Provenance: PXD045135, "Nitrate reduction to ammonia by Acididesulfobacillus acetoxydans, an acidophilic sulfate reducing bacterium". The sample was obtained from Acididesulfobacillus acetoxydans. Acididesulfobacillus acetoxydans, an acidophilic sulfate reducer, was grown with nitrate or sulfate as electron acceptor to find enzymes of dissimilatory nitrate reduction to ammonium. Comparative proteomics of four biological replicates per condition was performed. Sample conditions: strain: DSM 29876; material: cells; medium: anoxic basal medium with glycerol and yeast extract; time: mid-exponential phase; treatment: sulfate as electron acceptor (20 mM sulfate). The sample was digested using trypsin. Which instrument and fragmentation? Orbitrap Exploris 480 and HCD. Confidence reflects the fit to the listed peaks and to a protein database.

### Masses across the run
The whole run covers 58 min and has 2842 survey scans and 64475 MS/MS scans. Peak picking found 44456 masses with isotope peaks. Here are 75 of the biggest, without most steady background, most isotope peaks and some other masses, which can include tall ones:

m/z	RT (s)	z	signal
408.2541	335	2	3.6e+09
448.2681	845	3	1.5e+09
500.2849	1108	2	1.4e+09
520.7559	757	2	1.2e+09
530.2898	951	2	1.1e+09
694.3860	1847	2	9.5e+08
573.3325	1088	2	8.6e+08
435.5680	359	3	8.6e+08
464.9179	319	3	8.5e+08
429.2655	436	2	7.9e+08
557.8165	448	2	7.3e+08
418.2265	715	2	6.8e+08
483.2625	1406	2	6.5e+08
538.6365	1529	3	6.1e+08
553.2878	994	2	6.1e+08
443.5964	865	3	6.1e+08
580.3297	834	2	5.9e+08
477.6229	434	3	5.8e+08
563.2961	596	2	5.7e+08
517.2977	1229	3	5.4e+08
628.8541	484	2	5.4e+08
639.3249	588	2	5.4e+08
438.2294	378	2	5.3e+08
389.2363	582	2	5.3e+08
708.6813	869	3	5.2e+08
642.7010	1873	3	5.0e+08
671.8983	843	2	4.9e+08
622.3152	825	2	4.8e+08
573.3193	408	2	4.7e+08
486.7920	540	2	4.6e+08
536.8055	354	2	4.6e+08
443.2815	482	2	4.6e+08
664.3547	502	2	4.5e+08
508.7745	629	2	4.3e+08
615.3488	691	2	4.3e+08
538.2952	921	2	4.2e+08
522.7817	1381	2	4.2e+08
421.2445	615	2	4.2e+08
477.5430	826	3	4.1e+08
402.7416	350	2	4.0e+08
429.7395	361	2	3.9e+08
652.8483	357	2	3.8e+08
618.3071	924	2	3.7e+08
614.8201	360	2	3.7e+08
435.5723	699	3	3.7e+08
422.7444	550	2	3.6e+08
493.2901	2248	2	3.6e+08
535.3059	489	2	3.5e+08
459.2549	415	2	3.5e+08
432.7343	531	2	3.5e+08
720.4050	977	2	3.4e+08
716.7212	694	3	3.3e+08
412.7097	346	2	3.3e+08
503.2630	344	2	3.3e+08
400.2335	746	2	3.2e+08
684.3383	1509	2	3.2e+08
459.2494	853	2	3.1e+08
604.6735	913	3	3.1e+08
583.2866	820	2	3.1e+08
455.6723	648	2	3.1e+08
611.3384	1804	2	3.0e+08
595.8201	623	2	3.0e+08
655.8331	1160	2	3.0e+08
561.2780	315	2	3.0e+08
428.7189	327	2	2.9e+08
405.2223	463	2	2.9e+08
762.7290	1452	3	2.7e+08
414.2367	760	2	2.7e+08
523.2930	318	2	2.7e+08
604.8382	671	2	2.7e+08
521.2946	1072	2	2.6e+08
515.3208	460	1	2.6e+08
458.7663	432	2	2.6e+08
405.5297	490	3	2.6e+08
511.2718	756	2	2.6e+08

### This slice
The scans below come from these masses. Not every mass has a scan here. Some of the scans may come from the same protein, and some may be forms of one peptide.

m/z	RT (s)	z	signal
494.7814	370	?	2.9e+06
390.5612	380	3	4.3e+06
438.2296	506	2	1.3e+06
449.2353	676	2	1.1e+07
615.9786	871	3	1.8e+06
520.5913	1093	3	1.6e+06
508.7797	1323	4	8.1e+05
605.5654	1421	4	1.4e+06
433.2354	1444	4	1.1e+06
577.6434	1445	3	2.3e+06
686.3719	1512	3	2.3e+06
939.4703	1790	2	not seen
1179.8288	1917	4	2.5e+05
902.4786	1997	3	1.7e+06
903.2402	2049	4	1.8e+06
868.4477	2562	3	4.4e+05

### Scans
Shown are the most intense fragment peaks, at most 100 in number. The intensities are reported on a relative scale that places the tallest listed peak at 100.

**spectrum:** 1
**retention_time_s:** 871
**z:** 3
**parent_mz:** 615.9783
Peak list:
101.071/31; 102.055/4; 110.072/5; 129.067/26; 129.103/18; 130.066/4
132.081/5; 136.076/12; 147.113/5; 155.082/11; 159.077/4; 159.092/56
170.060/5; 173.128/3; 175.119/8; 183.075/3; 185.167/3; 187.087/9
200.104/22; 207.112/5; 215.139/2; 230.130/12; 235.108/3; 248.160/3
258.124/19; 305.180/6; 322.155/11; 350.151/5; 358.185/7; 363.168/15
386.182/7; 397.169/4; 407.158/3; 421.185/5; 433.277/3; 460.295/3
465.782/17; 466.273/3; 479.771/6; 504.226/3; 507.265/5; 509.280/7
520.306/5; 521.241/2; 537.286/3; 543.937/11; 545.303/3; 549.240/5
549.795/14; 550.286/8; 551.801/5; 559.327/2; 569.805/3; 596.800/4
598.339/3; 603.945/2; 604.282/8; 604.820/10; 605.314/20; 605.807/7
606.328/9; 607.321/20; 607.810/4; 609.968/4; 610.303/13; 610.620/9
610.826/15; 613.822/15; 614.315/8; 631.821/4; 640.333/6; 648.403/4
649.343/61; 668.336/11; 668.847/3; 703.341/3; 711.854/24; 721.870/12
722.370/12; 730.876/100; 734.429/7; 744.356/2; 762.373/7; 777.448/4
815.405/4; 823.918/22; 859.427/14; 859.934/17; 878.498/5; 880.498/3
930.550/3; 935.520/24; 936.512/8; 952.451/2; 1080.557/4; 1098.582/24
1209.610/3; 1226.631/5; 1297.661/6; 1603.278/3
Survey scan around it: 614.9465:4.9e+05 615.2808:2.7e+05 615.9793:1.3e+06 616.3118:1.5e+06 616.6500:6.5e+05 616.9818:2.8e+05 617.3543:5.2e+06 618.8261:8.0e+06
Best match: GAAWYAQYGTEKSKGTK
Est. probability: 99%
Not ruled out: none
Source protein: NADH:ubiquinone reductase (H+-translocating) (DEACI_0615, A0A8S0WF70)
What each peak is:
- y(1), 147.113
- y(2), 248.160
- y(3), 305.180
- y(4), 433.277
- y(5), 520.306
- y(6), 648.403
- y(7), 777.448
- y(8), 878.498
- y(9), 935.520
- y(10), 1098.582
- y(10)(2+), 549.795
- y(11), 1226.631
- y(11)(2+), 613.822
- y(12), 1297.661
- y(12)(2+), 649.343
- y(13)(2+), 730.876
- y(14)(2+), 823.918
- y(15)(2+), 859.427
- b(2), 129.067
- b(3), 200.104
- b(4), 386.182
- b(5), 549.240
- y(1)-H2O, 129.103
- y(10)-H2O, 1080.557
- y(11)-NH3, 1209.610
- y(11)-H2O(2+), 604.820
- y(11)-NH3(2+), 605.314
- y(12)-H2O(2+), 640.333
- y(13)-H2O(2+), 721.870
- y(13)-NH3(2+), 722.370
- y(14)-NH3(2+), 815.405
- b(14)-H2O(2+), 762.373
- a(2), 101.071
- a(4), 358.185
- precursor-H2O(3+), 609.968
- precursor-NH3(3+), 610.303
- int. GT, 159.077
- int. YA-CO, 207.112
- int. AW-CO, 230.130
- int. YA, 235.108
- int. AW, 258.124
- int. WY-CO, 322.155
- int. WY, 350.151
- int. YAQ, 363.168
- int. AWY, 421.185
- immonium E, 102.055
- immonium Y, 136.076
- immonium W, 159.092
- y(15)(2+) isotope, 859.934

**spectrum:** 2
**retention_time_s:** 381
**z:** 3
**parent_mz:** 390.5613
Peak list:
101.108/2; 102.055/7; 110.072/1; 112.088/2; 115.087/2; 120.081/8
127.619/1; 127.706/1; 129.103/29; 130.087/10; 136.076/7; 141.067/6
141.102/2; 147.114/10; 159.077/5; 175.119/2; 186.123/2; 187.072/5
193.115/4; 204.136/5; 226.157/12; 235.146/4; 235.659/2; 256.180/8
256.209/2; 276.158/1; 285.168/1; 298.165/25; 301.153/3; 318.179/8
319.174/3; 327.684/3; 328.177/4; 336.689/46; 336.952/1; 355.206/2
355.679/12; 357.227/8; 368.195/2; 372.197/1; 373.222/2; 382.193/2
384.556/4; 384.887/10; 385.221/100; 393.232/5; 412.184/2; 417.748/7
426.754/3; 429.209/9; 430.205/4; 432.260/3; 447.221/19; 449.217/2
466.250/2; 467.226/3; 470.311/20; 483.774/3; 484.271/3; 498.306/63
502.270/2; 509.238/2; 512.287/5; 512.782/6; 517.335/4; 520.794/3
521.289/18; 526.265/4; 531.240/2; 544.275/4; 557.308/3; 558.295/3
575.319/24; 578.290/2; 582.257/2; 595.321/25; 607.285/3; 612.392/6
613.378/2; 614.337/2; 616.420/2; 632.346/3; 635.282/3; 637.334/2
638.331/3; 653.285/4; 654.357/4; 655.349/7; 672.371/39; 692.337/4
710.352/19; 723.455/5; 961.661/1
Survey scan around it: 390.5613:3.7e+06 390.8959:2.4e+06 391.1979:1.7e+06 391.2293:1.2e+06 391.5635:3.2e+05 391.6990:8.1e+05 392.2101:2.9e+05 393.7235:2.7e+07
Best match: RVEIPKENGK
Est. probability: 99%
Not ruled out: none
Source protein: Reverse transcriptase (RNA-dependent DNA polymerase) (DEACI_2504, A0A8S0Y399)
What each peak is:
- y(1), 147.114
- y(2), 204.136
- y(3), 318.179
- y(4), 447.221
- y(5), 575.319
- y(6), 672.371
- y(6)(2+), 336.689
- y(7)(2+), 393.232
- b(2), 256.180
- b(3), 385.221
- b(3)(2+), 193.115
- b(4), 498.306
- b(6), 723.455
- b(7)(2+), 426.754
- b(8)(2+), 483.774
- b(9)(2+), 512.287
- y(1)-H2O, 129.103
- y(1)-NH3, 130.087
- y(2)-H2O, 186.123
- y(3)-NH3, 301.153
- y(4)-H2O, 429.209
- y(5)-H2O, 557.308
- y(5)-NH3, 558.295
- y(6)-H2O, 654.357
- y(6)-NH3, 655.349
- y(6)-H2O(2+), 327.684
- y(6)-NH3(2+), 328.177
- b(2)-NH3(2+), 120.081
- b(3)-NH3, 368.195
- b(7)-H2O(2+), 417.748
- a(3), 357.227
- a(4), 470.311
- precursor-H2O(3+), 384.556
- precursor-NH3(3+), 384.887
- int. PK, 226.157
- int. PKENG, 526.265
- immonium K, 101.108
- immonium E, 102.055
- immonium R-NH3, 112.088
- b(8)(2+) isotope, 484.271

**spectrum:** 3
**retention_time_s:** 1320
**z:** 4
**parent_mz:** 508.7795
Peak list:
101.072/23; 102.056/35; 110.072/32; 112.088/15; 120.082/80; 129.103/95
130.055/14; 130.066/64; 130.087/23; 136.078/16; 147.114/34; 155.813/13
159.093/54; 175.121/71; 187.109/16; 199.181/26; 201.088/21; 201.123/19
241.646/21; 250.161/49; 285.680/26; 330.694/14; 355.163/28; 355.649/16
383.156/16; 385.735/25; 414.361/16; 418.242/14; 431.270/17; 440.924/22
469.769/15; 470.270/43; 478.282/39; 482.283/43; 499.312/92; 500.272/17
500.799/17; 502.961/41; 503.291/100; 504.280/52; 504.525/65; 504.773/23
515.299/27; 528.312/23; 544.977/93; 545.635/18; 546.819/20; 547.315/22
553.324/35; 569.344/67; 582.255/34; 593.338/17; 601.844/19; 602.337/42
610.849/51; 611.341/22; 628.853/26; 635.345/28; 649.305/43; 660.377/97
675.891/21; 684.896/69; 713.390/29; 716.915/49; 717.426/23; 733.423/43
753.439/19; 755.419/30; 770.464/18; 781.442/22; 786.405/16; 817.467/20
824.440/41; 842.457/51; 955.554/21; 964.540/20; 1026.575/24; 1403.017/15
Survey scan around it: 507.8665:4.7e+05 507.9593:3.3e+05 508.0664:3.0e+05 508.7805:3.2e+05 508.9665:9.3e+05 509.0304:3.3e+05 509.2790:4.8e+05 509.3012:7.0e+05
Best match: QGDVAEIVQKEFKEKQR
Est. probability: 99%
Not ruled out: none
Source protein: NADH:ubiquinone reductase (H+-translocating) (DEACI_0615, A0A8S0WF70)
What each peak is:
- y(1), 175.121
- y(3), 431.270
- y(6)(2+), 418.242
- y(7), 964.540
- y(8)(2+), 546.819
- y(9)(2+), 610.849
- y(10)(2+), 660.377
- y(11)(2+), 716.915
- y(11)(3+), 478.282
- y(12)(2+), 781.442
- y(13)(3+), 544.977
- y(16)(3+), 635.345
- y(6)-H2O, 817.467
- y(9)-H2O(2+), 601.844
- y(9)-NH3(2+), 602.337
- b(4)-NH3, 383.156
- b(6)-H2O, 582.255
- a(1), 101.072
- precursor-H2O(4+), 504.280
- precursor-NH3(4+), 504.525
- immonium E, 102.056
- immonium R-NH3, 112.088
- immonium F, 120.082
- precursor-NH3(4+) isotope, 504.773
Probably co-isolated: RLAEVWSLAPARR, charge 3, m/z 508.97; its peaks: b(4) 470.270, y(4) 499.312, b(5) 569.344, b(6) 755.419, y(7) 770.464, b(7) 842.457, b(9) 1026.575

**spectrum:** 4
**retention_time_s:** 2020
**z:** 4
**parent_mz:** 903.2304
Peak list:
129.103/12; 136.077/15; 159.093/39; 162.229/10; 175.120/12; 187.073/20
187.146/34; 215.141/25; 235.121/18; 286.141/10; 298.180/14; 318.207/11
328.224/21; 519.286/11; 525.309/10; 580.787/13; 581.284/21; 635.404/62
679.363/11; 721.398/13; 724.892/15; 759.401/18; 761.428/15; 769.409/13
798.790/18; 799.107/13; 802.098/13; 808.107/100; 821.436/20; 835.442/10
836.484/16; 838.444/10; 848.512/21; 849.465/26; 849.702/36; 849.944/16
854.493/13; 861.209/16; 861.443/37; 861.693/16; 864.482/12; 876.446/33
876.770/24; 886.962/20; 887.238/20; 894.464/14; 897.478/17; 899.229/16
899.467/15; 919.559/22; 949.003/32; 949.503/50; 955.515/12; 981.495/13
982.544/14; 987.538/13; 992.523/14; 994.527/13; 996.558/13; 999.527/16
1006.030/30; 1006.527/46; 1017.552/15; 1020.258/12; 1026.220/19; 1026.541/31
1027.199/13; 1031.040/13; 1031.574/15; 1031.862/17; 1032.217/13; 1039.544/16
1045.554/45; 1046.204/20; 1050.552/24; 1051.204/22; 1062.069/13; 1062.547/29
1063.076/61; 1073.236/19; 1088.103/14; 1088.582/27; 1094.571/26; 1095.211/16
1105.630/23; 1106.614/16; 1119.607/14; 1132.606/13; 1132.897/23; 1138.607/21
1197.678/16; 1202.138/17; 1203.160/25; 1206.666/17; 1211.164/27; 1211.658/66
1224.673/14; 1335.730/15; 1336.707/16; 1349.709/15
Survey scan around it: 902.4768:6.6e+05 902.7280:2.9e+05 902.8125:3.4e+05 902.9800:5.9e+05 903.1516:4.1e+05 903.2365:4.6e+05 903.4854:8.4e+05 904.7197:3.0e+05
Best match: VRPPFPAQSGLWGKPTN(deam)INNVETWANVPHILR
Est. probability: 35%
Not ruled out: VRPPFPAQSGLWGKPTNIN(deam)NVETWANVPHILR (25%); VRPPFPAQSGLWGKPTNINN(deam)VETWANVPHILR (20%); VRPPFPAQSGLWGKPTNINNVETWANVPHILR at M+1 (5%)
Source protein: NADH:ubiquinone reductase (H+-translocating) (DEACI_0615, A0A8S0WF70)
What each peak is under the best match:
- y(1), 175.120
- y(5), 635.404
- y(5)(2+), 318.207
- y(7), 848.512
- y(8), 919.559
- y(9), 1105.630
- y(11), 1335.730
- b(10)(2+), 519.286
- b(14)(2+), 761.428
- b(20)(2+), 1088.582
- b(22)(3+), 802.098
- b(27)(3+), 992.523
- immonium W, 159.093

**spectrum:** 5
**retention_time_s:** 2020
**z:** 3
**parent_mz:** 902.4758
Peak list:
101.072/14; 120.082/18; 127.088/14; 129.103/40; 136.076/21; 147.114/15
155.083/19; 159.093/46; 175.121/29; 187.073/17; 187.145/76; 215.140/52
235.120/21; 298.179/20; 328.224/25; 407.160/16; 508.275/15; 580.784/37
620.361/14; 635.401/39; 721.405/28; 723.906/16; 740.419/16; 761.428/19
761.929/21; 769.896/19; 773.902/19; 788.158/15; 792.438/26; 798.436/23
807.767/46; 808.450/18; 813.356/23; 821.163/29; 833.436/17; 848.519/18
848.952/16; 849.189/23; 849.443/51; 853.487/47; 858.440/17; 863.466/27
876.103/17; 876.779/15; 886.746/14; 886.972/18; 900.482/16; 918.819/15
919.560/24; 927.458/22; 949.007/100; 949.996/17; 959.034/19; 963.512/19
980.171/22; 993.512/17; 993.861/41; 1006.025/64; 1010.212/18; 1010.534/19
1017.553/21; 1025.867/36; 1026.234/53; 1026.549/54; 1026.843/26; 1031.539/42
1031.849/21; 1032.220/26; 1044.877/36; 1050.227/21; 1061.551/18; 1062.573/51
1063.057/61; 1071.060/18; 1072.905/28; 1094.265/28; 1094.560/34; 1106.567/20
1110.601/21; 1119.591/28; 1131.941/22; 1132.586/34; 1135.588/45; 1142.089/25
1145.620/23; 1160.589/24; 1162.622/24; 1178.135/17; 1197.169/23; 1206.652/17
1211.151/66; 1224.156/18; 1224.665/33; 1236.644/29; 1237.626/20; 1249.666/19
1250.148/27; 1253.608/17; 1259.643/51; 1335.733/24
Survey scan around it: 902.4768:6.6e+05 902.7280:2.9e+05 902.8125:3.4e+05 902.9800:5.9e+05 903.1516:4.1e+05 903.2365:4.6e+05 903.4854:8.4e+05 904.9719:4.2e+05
Best match: QRVENLLYQDPLTGQSAATFANIR
Est. probability: 90%
Not ruled out: none
Source protein: NADH:ubiquinone reductase (H+-translocating) (DEACI_0615, A0A8S0WF70)
What each peak is:
- y(1), 175.121
- y(5), 620.361
- y(6), 721.405
- y(7), 792.438
- y(8), 863.466
- y(11), 1135.588
- y(12), 1236.644
- y(14)(2+), 723.906
- y(22)(2+), 1211.151
- b(6), 740.419
- b(7), 853.487
- b(10), 1259.643
- y(10)-NH3, 1061.551
- y(19)-NH3(2+), 1031.539
- a(1), 101.072
- immonium F, 120.082
- immonium Y, 136.076

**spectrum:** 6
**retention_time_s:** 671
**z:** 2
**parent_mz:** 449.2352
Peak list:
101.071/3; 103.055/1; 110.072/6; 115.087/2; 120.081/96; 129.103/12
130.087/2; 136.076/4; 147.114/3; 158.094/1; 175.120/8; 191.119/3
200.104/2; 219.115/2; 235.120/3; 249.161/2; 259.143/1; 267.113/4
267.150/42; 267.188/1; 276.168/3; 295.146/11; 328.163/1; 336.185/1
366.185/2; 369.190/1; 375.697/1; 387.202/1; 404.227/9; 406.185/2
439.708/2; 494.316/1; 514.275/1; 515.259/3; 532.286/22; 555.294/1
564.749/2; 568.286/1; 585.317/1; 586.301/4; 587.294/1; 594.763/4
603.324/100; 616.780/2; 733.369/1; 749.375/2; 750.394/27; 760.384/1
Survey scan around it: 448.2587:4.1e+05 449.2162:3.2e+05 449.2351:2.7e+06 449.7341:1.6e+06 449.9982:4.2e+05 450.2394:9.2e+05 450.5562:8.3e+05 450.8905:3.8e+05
Best match: FFAQQTR
Est. probability: 99%
Not ruled out: none
Source protein: NADH:ubiquinone reductase (H+-translocating) (DEACI_0615, A0A8S0WF70)
What each peak is:
- y(1), 175.120
- y(2), 276.168
- y(3), 404.227
- y(4), 532.286
- y(5), 603.324
- y(6), 750.394
- y(6)(2+), 375.697
- b(2), 295.146
- b(3), 366.185
- y(1)-NH3, 158.094
- y(2)-NH3, 259.143
- y(3)-NH3, 387.202
- y(4)-H2O, 514.275
- y(4)-NH3, 515.259
- y(5)-H2O, 585.317
- y(5)-NH3, 586.301
- y(6)-NH3, 733.369
- a(2), 267.150
- int. FA-CO, 191.119
- int. AQ, 200.104
- int. FA, 219.115
- int. AQQ, 328.163
- immonium Q, 101.071
- immonium F, 120.081

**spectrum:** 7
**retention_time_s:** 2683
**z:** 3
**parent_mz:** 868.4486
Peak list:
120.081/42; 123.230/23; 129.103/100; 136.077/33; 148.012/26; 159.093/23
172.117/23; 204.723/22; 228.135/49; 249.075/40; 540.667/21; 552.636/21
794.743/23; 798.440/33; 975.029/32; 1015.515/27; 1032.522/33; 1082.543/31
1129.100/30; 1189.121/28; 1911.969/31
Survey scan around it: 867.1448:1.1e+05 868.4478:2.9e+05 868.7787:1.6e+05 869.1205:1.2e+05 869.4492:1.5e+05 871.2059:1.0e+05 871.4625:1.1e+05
Best match: no confident match

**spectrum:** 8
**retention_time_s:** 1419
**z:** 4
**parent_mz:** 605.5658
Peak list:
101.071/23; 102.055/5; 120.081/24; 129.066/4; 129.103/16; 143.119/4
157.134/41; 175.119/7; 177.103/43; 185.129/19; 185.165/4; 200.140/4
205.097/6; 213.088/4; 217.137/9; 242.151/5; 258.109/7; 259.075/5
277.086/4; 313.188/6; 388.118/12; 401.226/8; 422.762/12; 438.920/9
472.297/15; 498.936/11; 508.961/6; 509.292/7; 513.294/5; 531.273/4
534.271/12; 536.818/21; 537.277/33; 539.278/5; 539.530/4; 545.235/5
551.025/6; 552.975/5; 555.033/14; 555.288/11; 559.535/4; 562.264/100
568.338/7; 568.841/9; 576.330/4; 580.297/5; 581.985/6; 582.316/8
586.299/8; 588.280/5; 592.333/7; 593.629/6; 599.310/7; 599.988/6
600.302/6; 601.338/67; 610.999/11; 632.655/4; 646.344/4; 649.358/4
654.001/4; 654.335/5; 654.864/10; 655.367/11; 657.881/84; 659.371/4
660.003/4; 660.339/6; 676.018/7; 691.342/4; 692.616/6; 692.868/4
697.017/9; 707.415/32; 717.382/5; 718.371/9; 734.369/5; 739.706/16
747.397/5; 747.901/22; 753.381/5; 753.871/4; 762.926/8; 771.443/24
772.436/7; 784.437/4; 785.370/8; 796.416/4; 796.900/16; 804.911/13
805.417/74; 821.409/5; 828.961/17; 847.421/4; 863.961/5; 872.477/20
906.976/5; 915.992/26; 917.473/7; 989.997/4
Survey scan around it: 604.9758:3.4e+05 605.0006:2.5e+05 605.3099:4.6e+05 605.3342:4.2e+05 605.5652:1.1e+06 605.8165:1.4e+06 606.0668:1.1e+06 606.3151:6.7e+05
Best match: ALQEM(ox)SSDQVIEEVKASGLRGR
Est. probability: 99%
Not ruled out: none
Source protein: NADH:ubiquinone reductase (H+-translocating) (DEACI_0615, A0A8S0WF70)
What each peak is:
- y(1), 175.119
- y(8)(2+), 422.762
- y(9)(2+), 472.297
- y(10)(2+), 536.818
- y(11)(2+), 601.338
- y(11)(3+), 401.226
- y(12)(2+), 657.881
- y(12)(3+), 438.920
- y(13)(2+), 707.415
- y(14)(2+), 771.443
- y(15)(2+), 828.961
- y(15)(3+), 552.975
- y(16)(2+), 872.477
- y(16)(3+), 581.985
- y(17)(2+), 915.992
- y(17)(3+), 610.999
- y(18)(3+), 660.003
- y(20)(4+), 559.535
- b(2), 185.129
- b(3), 313.188
- y(11)-H2O(2+), 592.333
- y(14)-NH3(2+), 762.926
- y(16)-NH3(2+), 863.961
- y(17)-H2O(2+), 906.976
- a(2), 157.134
- immonium Q, 101.071
- immonium E, 102.055
- y(16)(3+) isotope, 582.316
- y(18)(3+) isotope, 660.339

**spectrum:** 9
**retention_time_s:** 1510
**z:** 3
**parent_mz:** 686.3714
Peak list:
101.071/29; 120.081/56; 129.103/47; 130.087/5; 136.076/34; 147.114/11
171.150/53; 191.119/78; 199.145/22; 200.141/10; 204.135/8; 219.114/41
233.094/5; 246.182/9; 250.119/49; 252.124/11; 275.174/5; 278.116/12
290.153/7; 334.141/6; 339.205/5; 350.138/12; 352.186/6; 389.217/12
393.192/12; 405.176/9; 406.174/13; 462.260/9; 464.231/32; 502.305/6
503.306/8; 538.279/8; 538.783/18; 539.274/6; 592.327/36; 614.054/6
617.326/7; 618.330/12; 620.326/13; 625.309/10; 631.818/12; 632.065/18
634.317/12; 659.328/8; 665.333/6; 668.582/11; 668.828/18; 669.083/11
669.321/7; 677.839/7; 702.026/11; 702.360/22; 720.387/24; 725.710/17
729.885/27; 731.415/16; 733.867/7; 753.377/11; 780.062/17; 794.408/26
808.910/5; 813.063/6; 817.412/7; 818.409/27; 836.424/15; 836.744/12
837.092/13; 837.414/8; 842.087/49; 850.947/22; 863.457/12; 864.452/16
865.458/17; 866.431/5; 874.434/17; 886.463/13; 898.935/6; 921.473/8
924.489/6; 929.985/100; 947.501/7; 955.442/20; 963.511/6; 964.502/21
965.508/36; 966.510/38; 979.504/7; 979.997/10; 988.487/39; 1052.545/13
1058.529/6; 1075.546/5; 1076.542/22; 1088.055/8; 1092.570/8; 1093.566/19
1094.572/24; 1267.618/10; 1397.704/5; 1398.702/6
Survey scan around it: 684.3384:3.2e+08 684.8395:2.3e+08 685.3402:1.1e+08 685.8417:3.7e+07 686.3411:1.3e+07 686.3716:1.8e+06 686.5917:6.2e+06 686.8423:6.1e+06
Best match: VVSALEGELQRQGLDSEVK
Est. probability: 98%
Not ruled out: none
Source protein: NADH:ubiquinone reductase (H+-translocating) (DEACI_0615, A0A8S0WF70)
What each peak is:
- y(1), 147.114
- y(2), 246.182
- y(4), 462.260
- y(13)(2+), 729.885
- y(14)(2+), 794.408
- y(15)(2+), 850.947
- y(16)(2+), 886.463
- y(17)(2+), 929.985
- y(17)(3+), 620.326
- b(2), 199.145
- y(1)-H2O, 129.103
- y(1)-NH3, 130.087
- y(17)-NH3(2+), 921.473
- b(4)-H2O, 339.205
- a(2), 171.150
- immonium Q, 101.071

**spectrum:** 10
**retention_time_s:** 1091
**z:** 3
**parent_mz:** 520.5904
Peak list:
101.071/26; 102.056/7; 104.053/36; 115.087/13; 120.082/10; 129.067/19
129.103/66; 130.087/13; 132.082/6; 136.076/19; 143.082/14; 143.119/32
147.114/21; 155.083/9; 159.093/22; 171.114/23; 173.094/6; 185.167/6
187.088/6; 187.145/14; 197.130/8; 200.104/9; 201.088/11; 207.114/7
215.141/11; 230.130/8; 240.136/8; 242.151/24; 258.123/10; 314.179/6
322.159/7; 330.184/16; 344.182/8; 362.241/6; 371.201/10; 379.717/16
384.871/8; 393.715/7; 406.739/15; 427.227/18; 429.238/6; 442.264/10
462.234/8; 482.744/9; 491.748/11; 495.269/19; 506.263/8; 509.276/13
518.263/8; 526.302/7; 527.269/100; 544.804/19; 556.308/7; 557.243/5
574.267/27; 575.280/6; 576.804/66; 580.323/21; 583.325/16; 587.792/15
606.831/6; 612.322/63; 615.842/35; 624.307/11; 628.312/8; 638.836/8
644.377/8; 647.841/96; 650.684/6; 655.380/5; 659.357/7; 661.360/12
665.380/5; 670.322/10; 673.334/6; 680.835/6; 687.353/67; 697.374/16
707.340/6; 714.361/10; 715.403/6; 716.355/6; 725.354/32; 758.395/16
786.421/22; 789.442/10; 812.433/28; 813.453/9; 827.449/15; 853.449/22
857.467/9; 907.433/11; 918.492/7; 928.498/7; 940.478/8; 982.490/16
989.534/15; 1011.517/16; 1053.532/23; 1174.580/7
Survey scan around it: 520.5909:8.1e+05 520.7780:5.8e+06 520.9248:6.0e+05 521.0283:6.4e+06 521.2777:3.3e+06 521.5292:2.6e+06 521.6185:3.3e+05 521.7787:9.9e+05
Against scan 1, the neutral mass is about 286.16 Da lighter. Recurring here: that scan's b(2), b(3) and y(1). Moved by the same mass, divided by the ion's charge: that scan's y(6) to 362.241 (y(3) here), y(11) to 940.478 (y(8) here), y(12) to 1011.517 (y(9) here), y(12)(2+) to 506.263 (y(9)(2+) here), y(13)(2+) to 587.792 (y(10)(2+) here).
Best match: GAAWYAQYGTEKSK
Est. probability: 90%
Not ruled out: none
Source protein: NADH:ubiquinone reductase (H+-translocating) (DEACI_0615, A0A8S0WF70)
What each peak is:
- y(1), 147.114
- y(3), 362.241
- y(8), 940.478
- y(9), 1011.517
- y(9)(2+), 506.263
- y(10), 1174.580
- y(10)(2+), 587.792
- y(11)(2+), 680.835
- y(12)(2+), 716.355
- b(2), 129.067
- b(3), 200.104
- y(1)-H2O, 129.103
- y(1)-NH3, 130.087
- y(8)-NH3(2+), 462.234
- a(2), 101.071
- immonium E, 102.056
- immonium Y, 136.076
- immonium W, 159.093
Probably co-isolated: MNKAELVAAVAEKTDM(ox)SKK, charge 4, m/z 520.78; its peaks: y(4) 509.276, b(5) 574.267, y(5) 624.307, b(6) 687.353, y(6) 725.354, b(7) 786.421, y(7) 853.449, b(9) 928.498, y(8) 982.490, y(9) 1053.532

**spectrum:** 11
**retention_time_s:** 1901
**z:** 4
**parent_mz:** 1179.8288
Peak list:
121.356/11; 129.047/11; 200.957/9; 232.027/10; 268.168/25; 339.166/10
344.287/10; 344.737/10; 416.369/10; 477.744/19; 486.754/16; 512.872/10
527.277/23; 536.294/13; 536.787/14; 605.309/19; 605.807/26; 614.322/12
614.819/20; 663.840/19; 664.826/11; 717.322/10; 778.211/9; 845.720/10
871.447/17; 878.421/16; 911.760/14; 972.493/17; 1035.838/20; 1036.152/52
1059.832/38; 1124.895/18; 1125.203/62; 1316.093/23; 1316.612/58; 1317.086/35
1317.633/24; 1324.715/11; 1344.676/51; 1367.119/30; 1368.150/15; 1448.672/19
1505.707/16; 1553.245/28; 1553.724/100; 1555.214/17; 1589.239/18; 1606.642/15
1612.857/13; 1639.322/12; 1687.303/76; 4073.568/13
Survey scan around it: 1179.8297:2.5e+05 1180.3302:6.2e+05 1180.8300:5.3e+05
Best match: no confident match

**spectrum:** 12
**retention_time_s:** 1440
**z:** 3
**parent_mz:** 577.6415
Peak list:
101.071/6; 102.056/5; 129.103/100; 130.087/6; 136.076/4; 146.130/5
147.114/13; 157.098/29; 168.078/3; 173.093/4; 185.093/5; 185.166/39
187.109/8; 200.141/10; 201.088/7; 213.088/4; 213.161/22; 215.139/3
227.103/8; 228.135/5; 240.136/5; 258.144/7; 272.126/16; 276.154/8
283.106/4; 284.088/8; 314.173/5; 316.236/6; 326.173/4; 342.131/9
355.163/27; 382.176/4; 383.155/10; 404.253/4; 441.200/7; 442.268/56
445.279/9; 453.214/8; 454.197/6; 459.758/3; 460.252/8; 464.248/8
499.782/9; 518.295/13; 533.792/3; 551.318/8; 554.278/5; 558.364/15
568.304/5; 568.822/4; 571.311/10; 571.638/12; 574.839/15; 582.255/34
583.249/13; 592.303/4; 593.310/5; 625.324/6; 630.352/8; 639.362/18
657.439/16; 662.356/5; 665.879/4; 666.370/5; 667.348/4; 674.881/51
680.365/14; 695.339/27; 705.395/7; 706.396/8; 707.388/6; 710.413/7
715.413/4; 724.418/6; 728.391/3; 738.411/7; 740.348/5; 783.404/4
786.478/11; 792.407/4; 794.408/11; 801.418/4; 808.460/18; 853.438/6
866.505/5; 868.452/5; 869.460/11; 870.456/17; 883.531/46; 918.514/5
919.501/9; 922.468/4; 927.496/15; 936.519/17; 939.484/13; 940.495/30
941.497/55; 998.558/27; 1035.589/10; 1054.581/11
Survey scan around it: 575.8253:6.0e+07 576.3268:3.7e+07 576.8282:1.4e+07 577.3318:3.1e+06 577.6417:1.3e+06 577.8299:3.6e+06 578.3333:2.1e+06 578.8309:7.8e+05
Best match: (pyro)-QGDVAEIVQKEFKEK
Est. probability: 99%
Not ruled out: none
Source protein: NADH:ubiquinone reductase (H+-translocating) (DEACI_0615, A0A8S0WF70)
What each peak is:
- y(1), 147.114
- y(2), 276.154
- y(3), 404.253
- y(4), 551.318
- y(5), 680.365
- y(6), 808.460
- y(7), 936.519
- y(8), 1035.589
- y(8)(2+), 518.295
- y(9)(2+), 574.839
- y(10)(2+), 639.362
- y(11)(2+), 674.881
- y(12)(2+), 724.418
- b(3), 284.088
- b(4), 383.155
- b(5), 454.197
- b(13)(2+), 728.391
- y(1)-H2O, 129.103
- y(1)-NH3, 130.087
- y(2)-H2O, 258.144
- y(5)-H2O, 662.356
- y(7)-H2O, 918.514
- y(7)-NH3, 919.501
- y(7)-H2O(2+), 459.758
- y(7)-NH3(2+), 460.252
- y(10)-H2O(2+), 630.352
- y(11)-H2O(2+), 665.879
- y(11)-NH3(2+), 666.370
- y(12)-H2O(2+), 715.413
- a(4), 355.163
- precursor-H2O(3+), 571.638
- int. GDV, 272.126
- int. AEI, 314.173
- immonium Q, 101.071
- immonium E, 102.056

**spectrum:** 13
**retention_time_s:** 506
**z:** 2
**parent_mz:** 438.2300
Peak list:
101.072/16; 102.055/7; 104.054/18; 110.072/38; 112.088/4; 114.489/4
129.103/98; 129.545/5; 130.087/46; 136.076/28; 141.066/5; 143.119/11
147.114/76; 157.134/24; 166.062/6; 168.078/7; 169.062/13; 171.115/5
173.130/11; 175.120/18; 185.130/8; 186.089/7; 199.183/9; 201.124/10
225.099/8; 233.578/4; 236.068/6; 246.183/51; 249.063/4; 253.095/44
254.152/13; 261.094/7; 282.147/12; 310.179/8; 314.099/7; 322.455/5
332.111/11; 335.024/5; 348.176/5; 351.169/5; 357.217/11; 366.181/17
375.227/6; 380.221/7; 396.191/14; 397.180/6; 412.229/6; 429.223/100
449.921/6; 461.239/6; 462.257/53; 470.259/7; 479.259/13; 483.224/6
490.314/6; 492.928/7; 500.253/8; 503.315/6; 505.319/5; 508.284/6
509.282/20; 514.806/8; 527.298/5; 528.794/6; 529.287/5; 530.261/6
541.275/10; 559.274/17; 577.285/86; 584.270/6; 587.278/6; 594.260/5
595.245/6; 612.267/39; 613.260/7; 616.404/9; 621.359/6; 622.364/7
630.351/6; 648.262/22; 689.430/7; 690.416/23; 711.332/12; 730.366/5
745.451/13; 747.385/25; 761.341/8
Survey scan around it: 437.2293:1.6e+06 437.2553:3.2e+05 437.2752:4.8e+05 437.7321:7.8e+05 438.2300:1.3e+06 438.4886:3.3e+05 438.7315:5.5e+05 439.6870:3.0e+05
Relative to scan 9, this peptide measures about 1181.65 Da lighter. The peaks in common include that scan's y(1), y(2) and y(4).
Best match: QGLDSEVK
Est. probability: 99%
Not ruled out: none
Source protein: NADH:ubiquinone reductase (H+-translocating) (DEACI_0615, A0A8S0WF70)
What each peak is:
- y(1), 147.114
- y(2), 246.183
- y(3), 375.227
- y(4), 462.257
- y(5), 577.285
- y(7), 747.385
- b(2), 186.089
- y(1)-H2O, 129.103
- y(1)-NH3, 130.087
- y(3)-H2O, 357.217
- y(5)-H2O, 559.274
- y(7)-NH3, 730.366
- b(2)-H2O, 168.078
- b(2)-NH3, 169.062
- b(3)-NH3, 282.147
- b(4)-H2O, 396.191
- b(4)-NH3, 397.180
- b(5)-H2O, 483.224
- b(6)-H2O, 612.267
- b(6)-NH3, 613.260
- b(7)-H2O, 711.332
- a(1), 101.072
- precursor-H2O(2+), 429.223
- int. GL-CO, 143.119
- int. GL, 171.115
- int. DSE-H2O, 314.099
- int. DSE, 332.111
- immonium E, 102.055

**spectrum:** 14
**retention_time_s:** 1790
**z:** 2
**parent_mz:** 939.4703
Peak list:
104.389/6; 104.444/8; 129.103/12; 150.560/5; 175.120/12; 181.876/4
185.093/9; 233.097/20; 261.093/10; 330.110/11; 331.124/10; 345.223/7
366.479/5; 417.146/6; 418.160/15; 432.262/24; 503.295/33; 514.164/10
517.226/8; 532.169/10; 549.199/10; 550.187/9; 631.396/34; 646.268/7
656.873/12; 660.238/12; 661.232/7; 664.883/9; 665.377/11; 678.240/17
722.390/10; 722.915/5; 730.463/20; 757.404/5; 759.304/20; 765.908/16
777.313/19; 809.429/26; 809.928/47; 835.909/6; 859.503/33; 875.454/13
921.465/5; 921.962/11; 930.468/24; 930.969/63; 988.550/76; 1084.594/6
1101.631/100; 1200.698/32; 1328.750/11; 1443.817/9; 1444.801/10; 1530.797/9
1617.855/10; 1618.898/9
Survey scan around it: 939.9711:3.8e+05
Best match: EMSSDQVIEEVKASGLR
Est. probability: 99%
Not ruled out: none
Source protein: NADH:ubiquinone reductase (H+-translocating) (DEACI_0615, A0A8S0WF70)
What each peak is:
- y(1), 175.120
- y(3), 345.223
- y(4), 432.262
- y(5), 503.295
- y(6), 631.396
- y(7), 730.463
- y(8), 859.503
- y(9), 988.550
- y(10), 1101.631
- y(11), 1200.698
- y(12), 1328.750
- y(12)(2+), 664.883
- y(13)(2+), 722.390
- y(14), 1530.797
- y(14)(2+), 765.908
- y(15), 1617.855
- y(15)(2+), 809.429
- b(2), 261.093
- b(5), 550.187
- b(6), 678.240
- b(7), 777.313
- y(10)-NH3, 1084.594
- y(14)-NH3(2+), 757.404
- b(3)-H2O, 330.110
- b(4)-H2O, 417.146
- b(5)-H2O, 532.169
- b(6)-H2O, 660.238
- b(7)-H2O, 759.304
- a(2), 233.097
- precursor-H2O(2+), 930.468
- precursor-NH3(2+), 930.969
- int. SDQ, 331.124
- int. SSDQ, 418.160
- y(15)(2+) isotope, 809.928

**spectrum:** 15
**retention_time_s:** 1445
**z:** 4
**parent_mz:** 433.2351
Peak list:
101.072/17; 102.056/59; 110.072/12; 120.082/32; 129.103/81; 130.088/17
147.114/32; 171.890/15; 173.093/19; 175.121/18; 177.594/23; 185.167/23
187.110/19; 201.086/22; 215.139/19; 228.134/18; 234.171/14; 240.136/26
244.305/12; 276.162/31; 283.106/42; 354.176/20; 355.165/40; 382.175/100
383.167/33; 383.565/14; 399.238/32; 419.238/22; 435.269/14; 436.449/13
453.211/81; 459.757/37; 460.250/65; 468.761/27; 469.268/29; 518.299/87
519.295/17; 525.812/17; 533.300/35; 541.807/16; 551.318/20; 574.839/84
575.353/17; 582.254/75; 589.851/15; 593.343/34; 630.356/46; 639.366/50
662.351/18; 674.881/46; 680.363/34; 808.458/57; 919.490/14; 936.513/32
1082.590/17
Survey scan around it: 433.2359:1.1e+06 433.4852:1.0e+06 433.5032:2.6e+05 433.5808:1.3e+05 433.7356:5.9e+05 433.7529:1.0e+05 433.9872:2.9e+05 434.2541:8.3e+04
Best match: QGDVAE(-h2o)IVQKEFKEK
Est. probability: 50%
Not ruled out: QGD(-h2o)VAEIVQKEFKEK (40%)
Source protein: NADH:ubiquinone reductase (H+-translocating) (DEACI_0615, A0A8S0WF70)
What each peak is under the best match:
- y(1), 147.114
- y(4), 551.318
- y(4)(2+), 276.162
- y(5), 680.363
- y(6), 808.458
- y(7), 936.513
- y(7)(2+), 468.761
- y(8)(2+), 518.299
- y(9)(2+), 574.839
- y(9)(3+), 383.565
- y(10)(2+), 630.356
- b(6), 582.254
- y(1)-H2O, 129.103
- y(1)-NH3, 130.088
- y(4)-H2O, 533.300
- y(5)-H2O, 662.351
- y(7)-NH3, 919.490
- y(7)-H2O(2+), 459.757
- y(7)-NH3(2+), 460.250
- b(3)-H2O, 283.106
- b(4)-H2O, 382.175
- b(5)-H2O, 453.211
- a(1), 101.072
- int. VQ, 228.134
- immonium E, 102.056
- immonium F, 120.082

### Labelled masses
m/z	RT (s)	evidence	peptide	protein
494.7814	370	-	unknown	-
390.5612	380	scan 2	RVEIPKENGK	Reverse transcriptase (RNA-dependent DNA polymerase) (A0A8S0Y399)
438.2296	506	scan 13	QGLDSEVK	NADH:ubiquinone reductase (H+-translocating) (A0A8S0WF70)
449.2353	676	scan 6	FFAQQTR	NADH:ubiquinone reductase (H+-translocating) (A0A8S0WF70)
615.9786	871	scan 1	GAAWYAQYGTEKSKGTK	NADH:ubiquinone reductase (H+-translocating) (A0A8S0WF70)
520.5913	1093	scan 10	GAAWYAQYGTEKSK	NADH:ubiquinone reductase (H+-translocating) (A0A8S0WF70)
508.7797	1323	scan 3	QGDVAEIVQKEFKEKQR	NADH:ubiquinone reductase (H+-translocating) (A0A8S0WF70)
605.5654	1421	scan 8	ALQEM(ox)SSDQVIEEVKASGLRGR	NADH:ubiquinone reductase (H+-translocating) (A0A8S0WF70)
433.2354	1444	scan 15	QGDVAE(-h2o)IVQKEFKEK (site uncertain)	NADH:ubiquinone reductase (H+-translocating) (A0A8S0WF70)
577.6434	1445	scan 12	(pyro)-QGDVAEIVQKEFKEK	NADH:ubiquinone reductase (H+-translocating) (A0A8S0WF70)
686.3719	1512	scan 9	VVSALEGELQRQGLDSEVK	NADH:ubiquinone reductase (H+-translocating) (A0A8S0WF70)
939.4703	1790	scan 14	EMSSDQVIEEVKASGLR	NADH:ubiquinone reductase (H+-translocating) (A0A8S0WF70)
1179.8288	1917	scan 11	unknown	-
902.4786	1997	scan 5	QRVENLLYQDPLTGQSAATFANIR	NADH:ubiquinone reductase (H+-translocating) (A0A8S0WF70)
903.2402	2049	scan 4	VRPPFPAQSGLWGKPTN(deam)INNVETWANVPHILR (modification uncertain)	NADH:ubiquinone reductase (H+-translocating) (A0A8S0WF70)
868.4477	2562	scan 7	unknown	-

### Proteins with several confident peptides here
- Scans 1, 3, 4, 5, 6, 8, 9, 10, 12, 13, 14 and 15: 11 peptides of NADH:ubiquinone reductase (H+-translocating) (DEACI_0615, A0A8S0WF70). These scans cover residues 81-99, 129-174, 203-224, 360-391 and 393-409 of its 654 residues.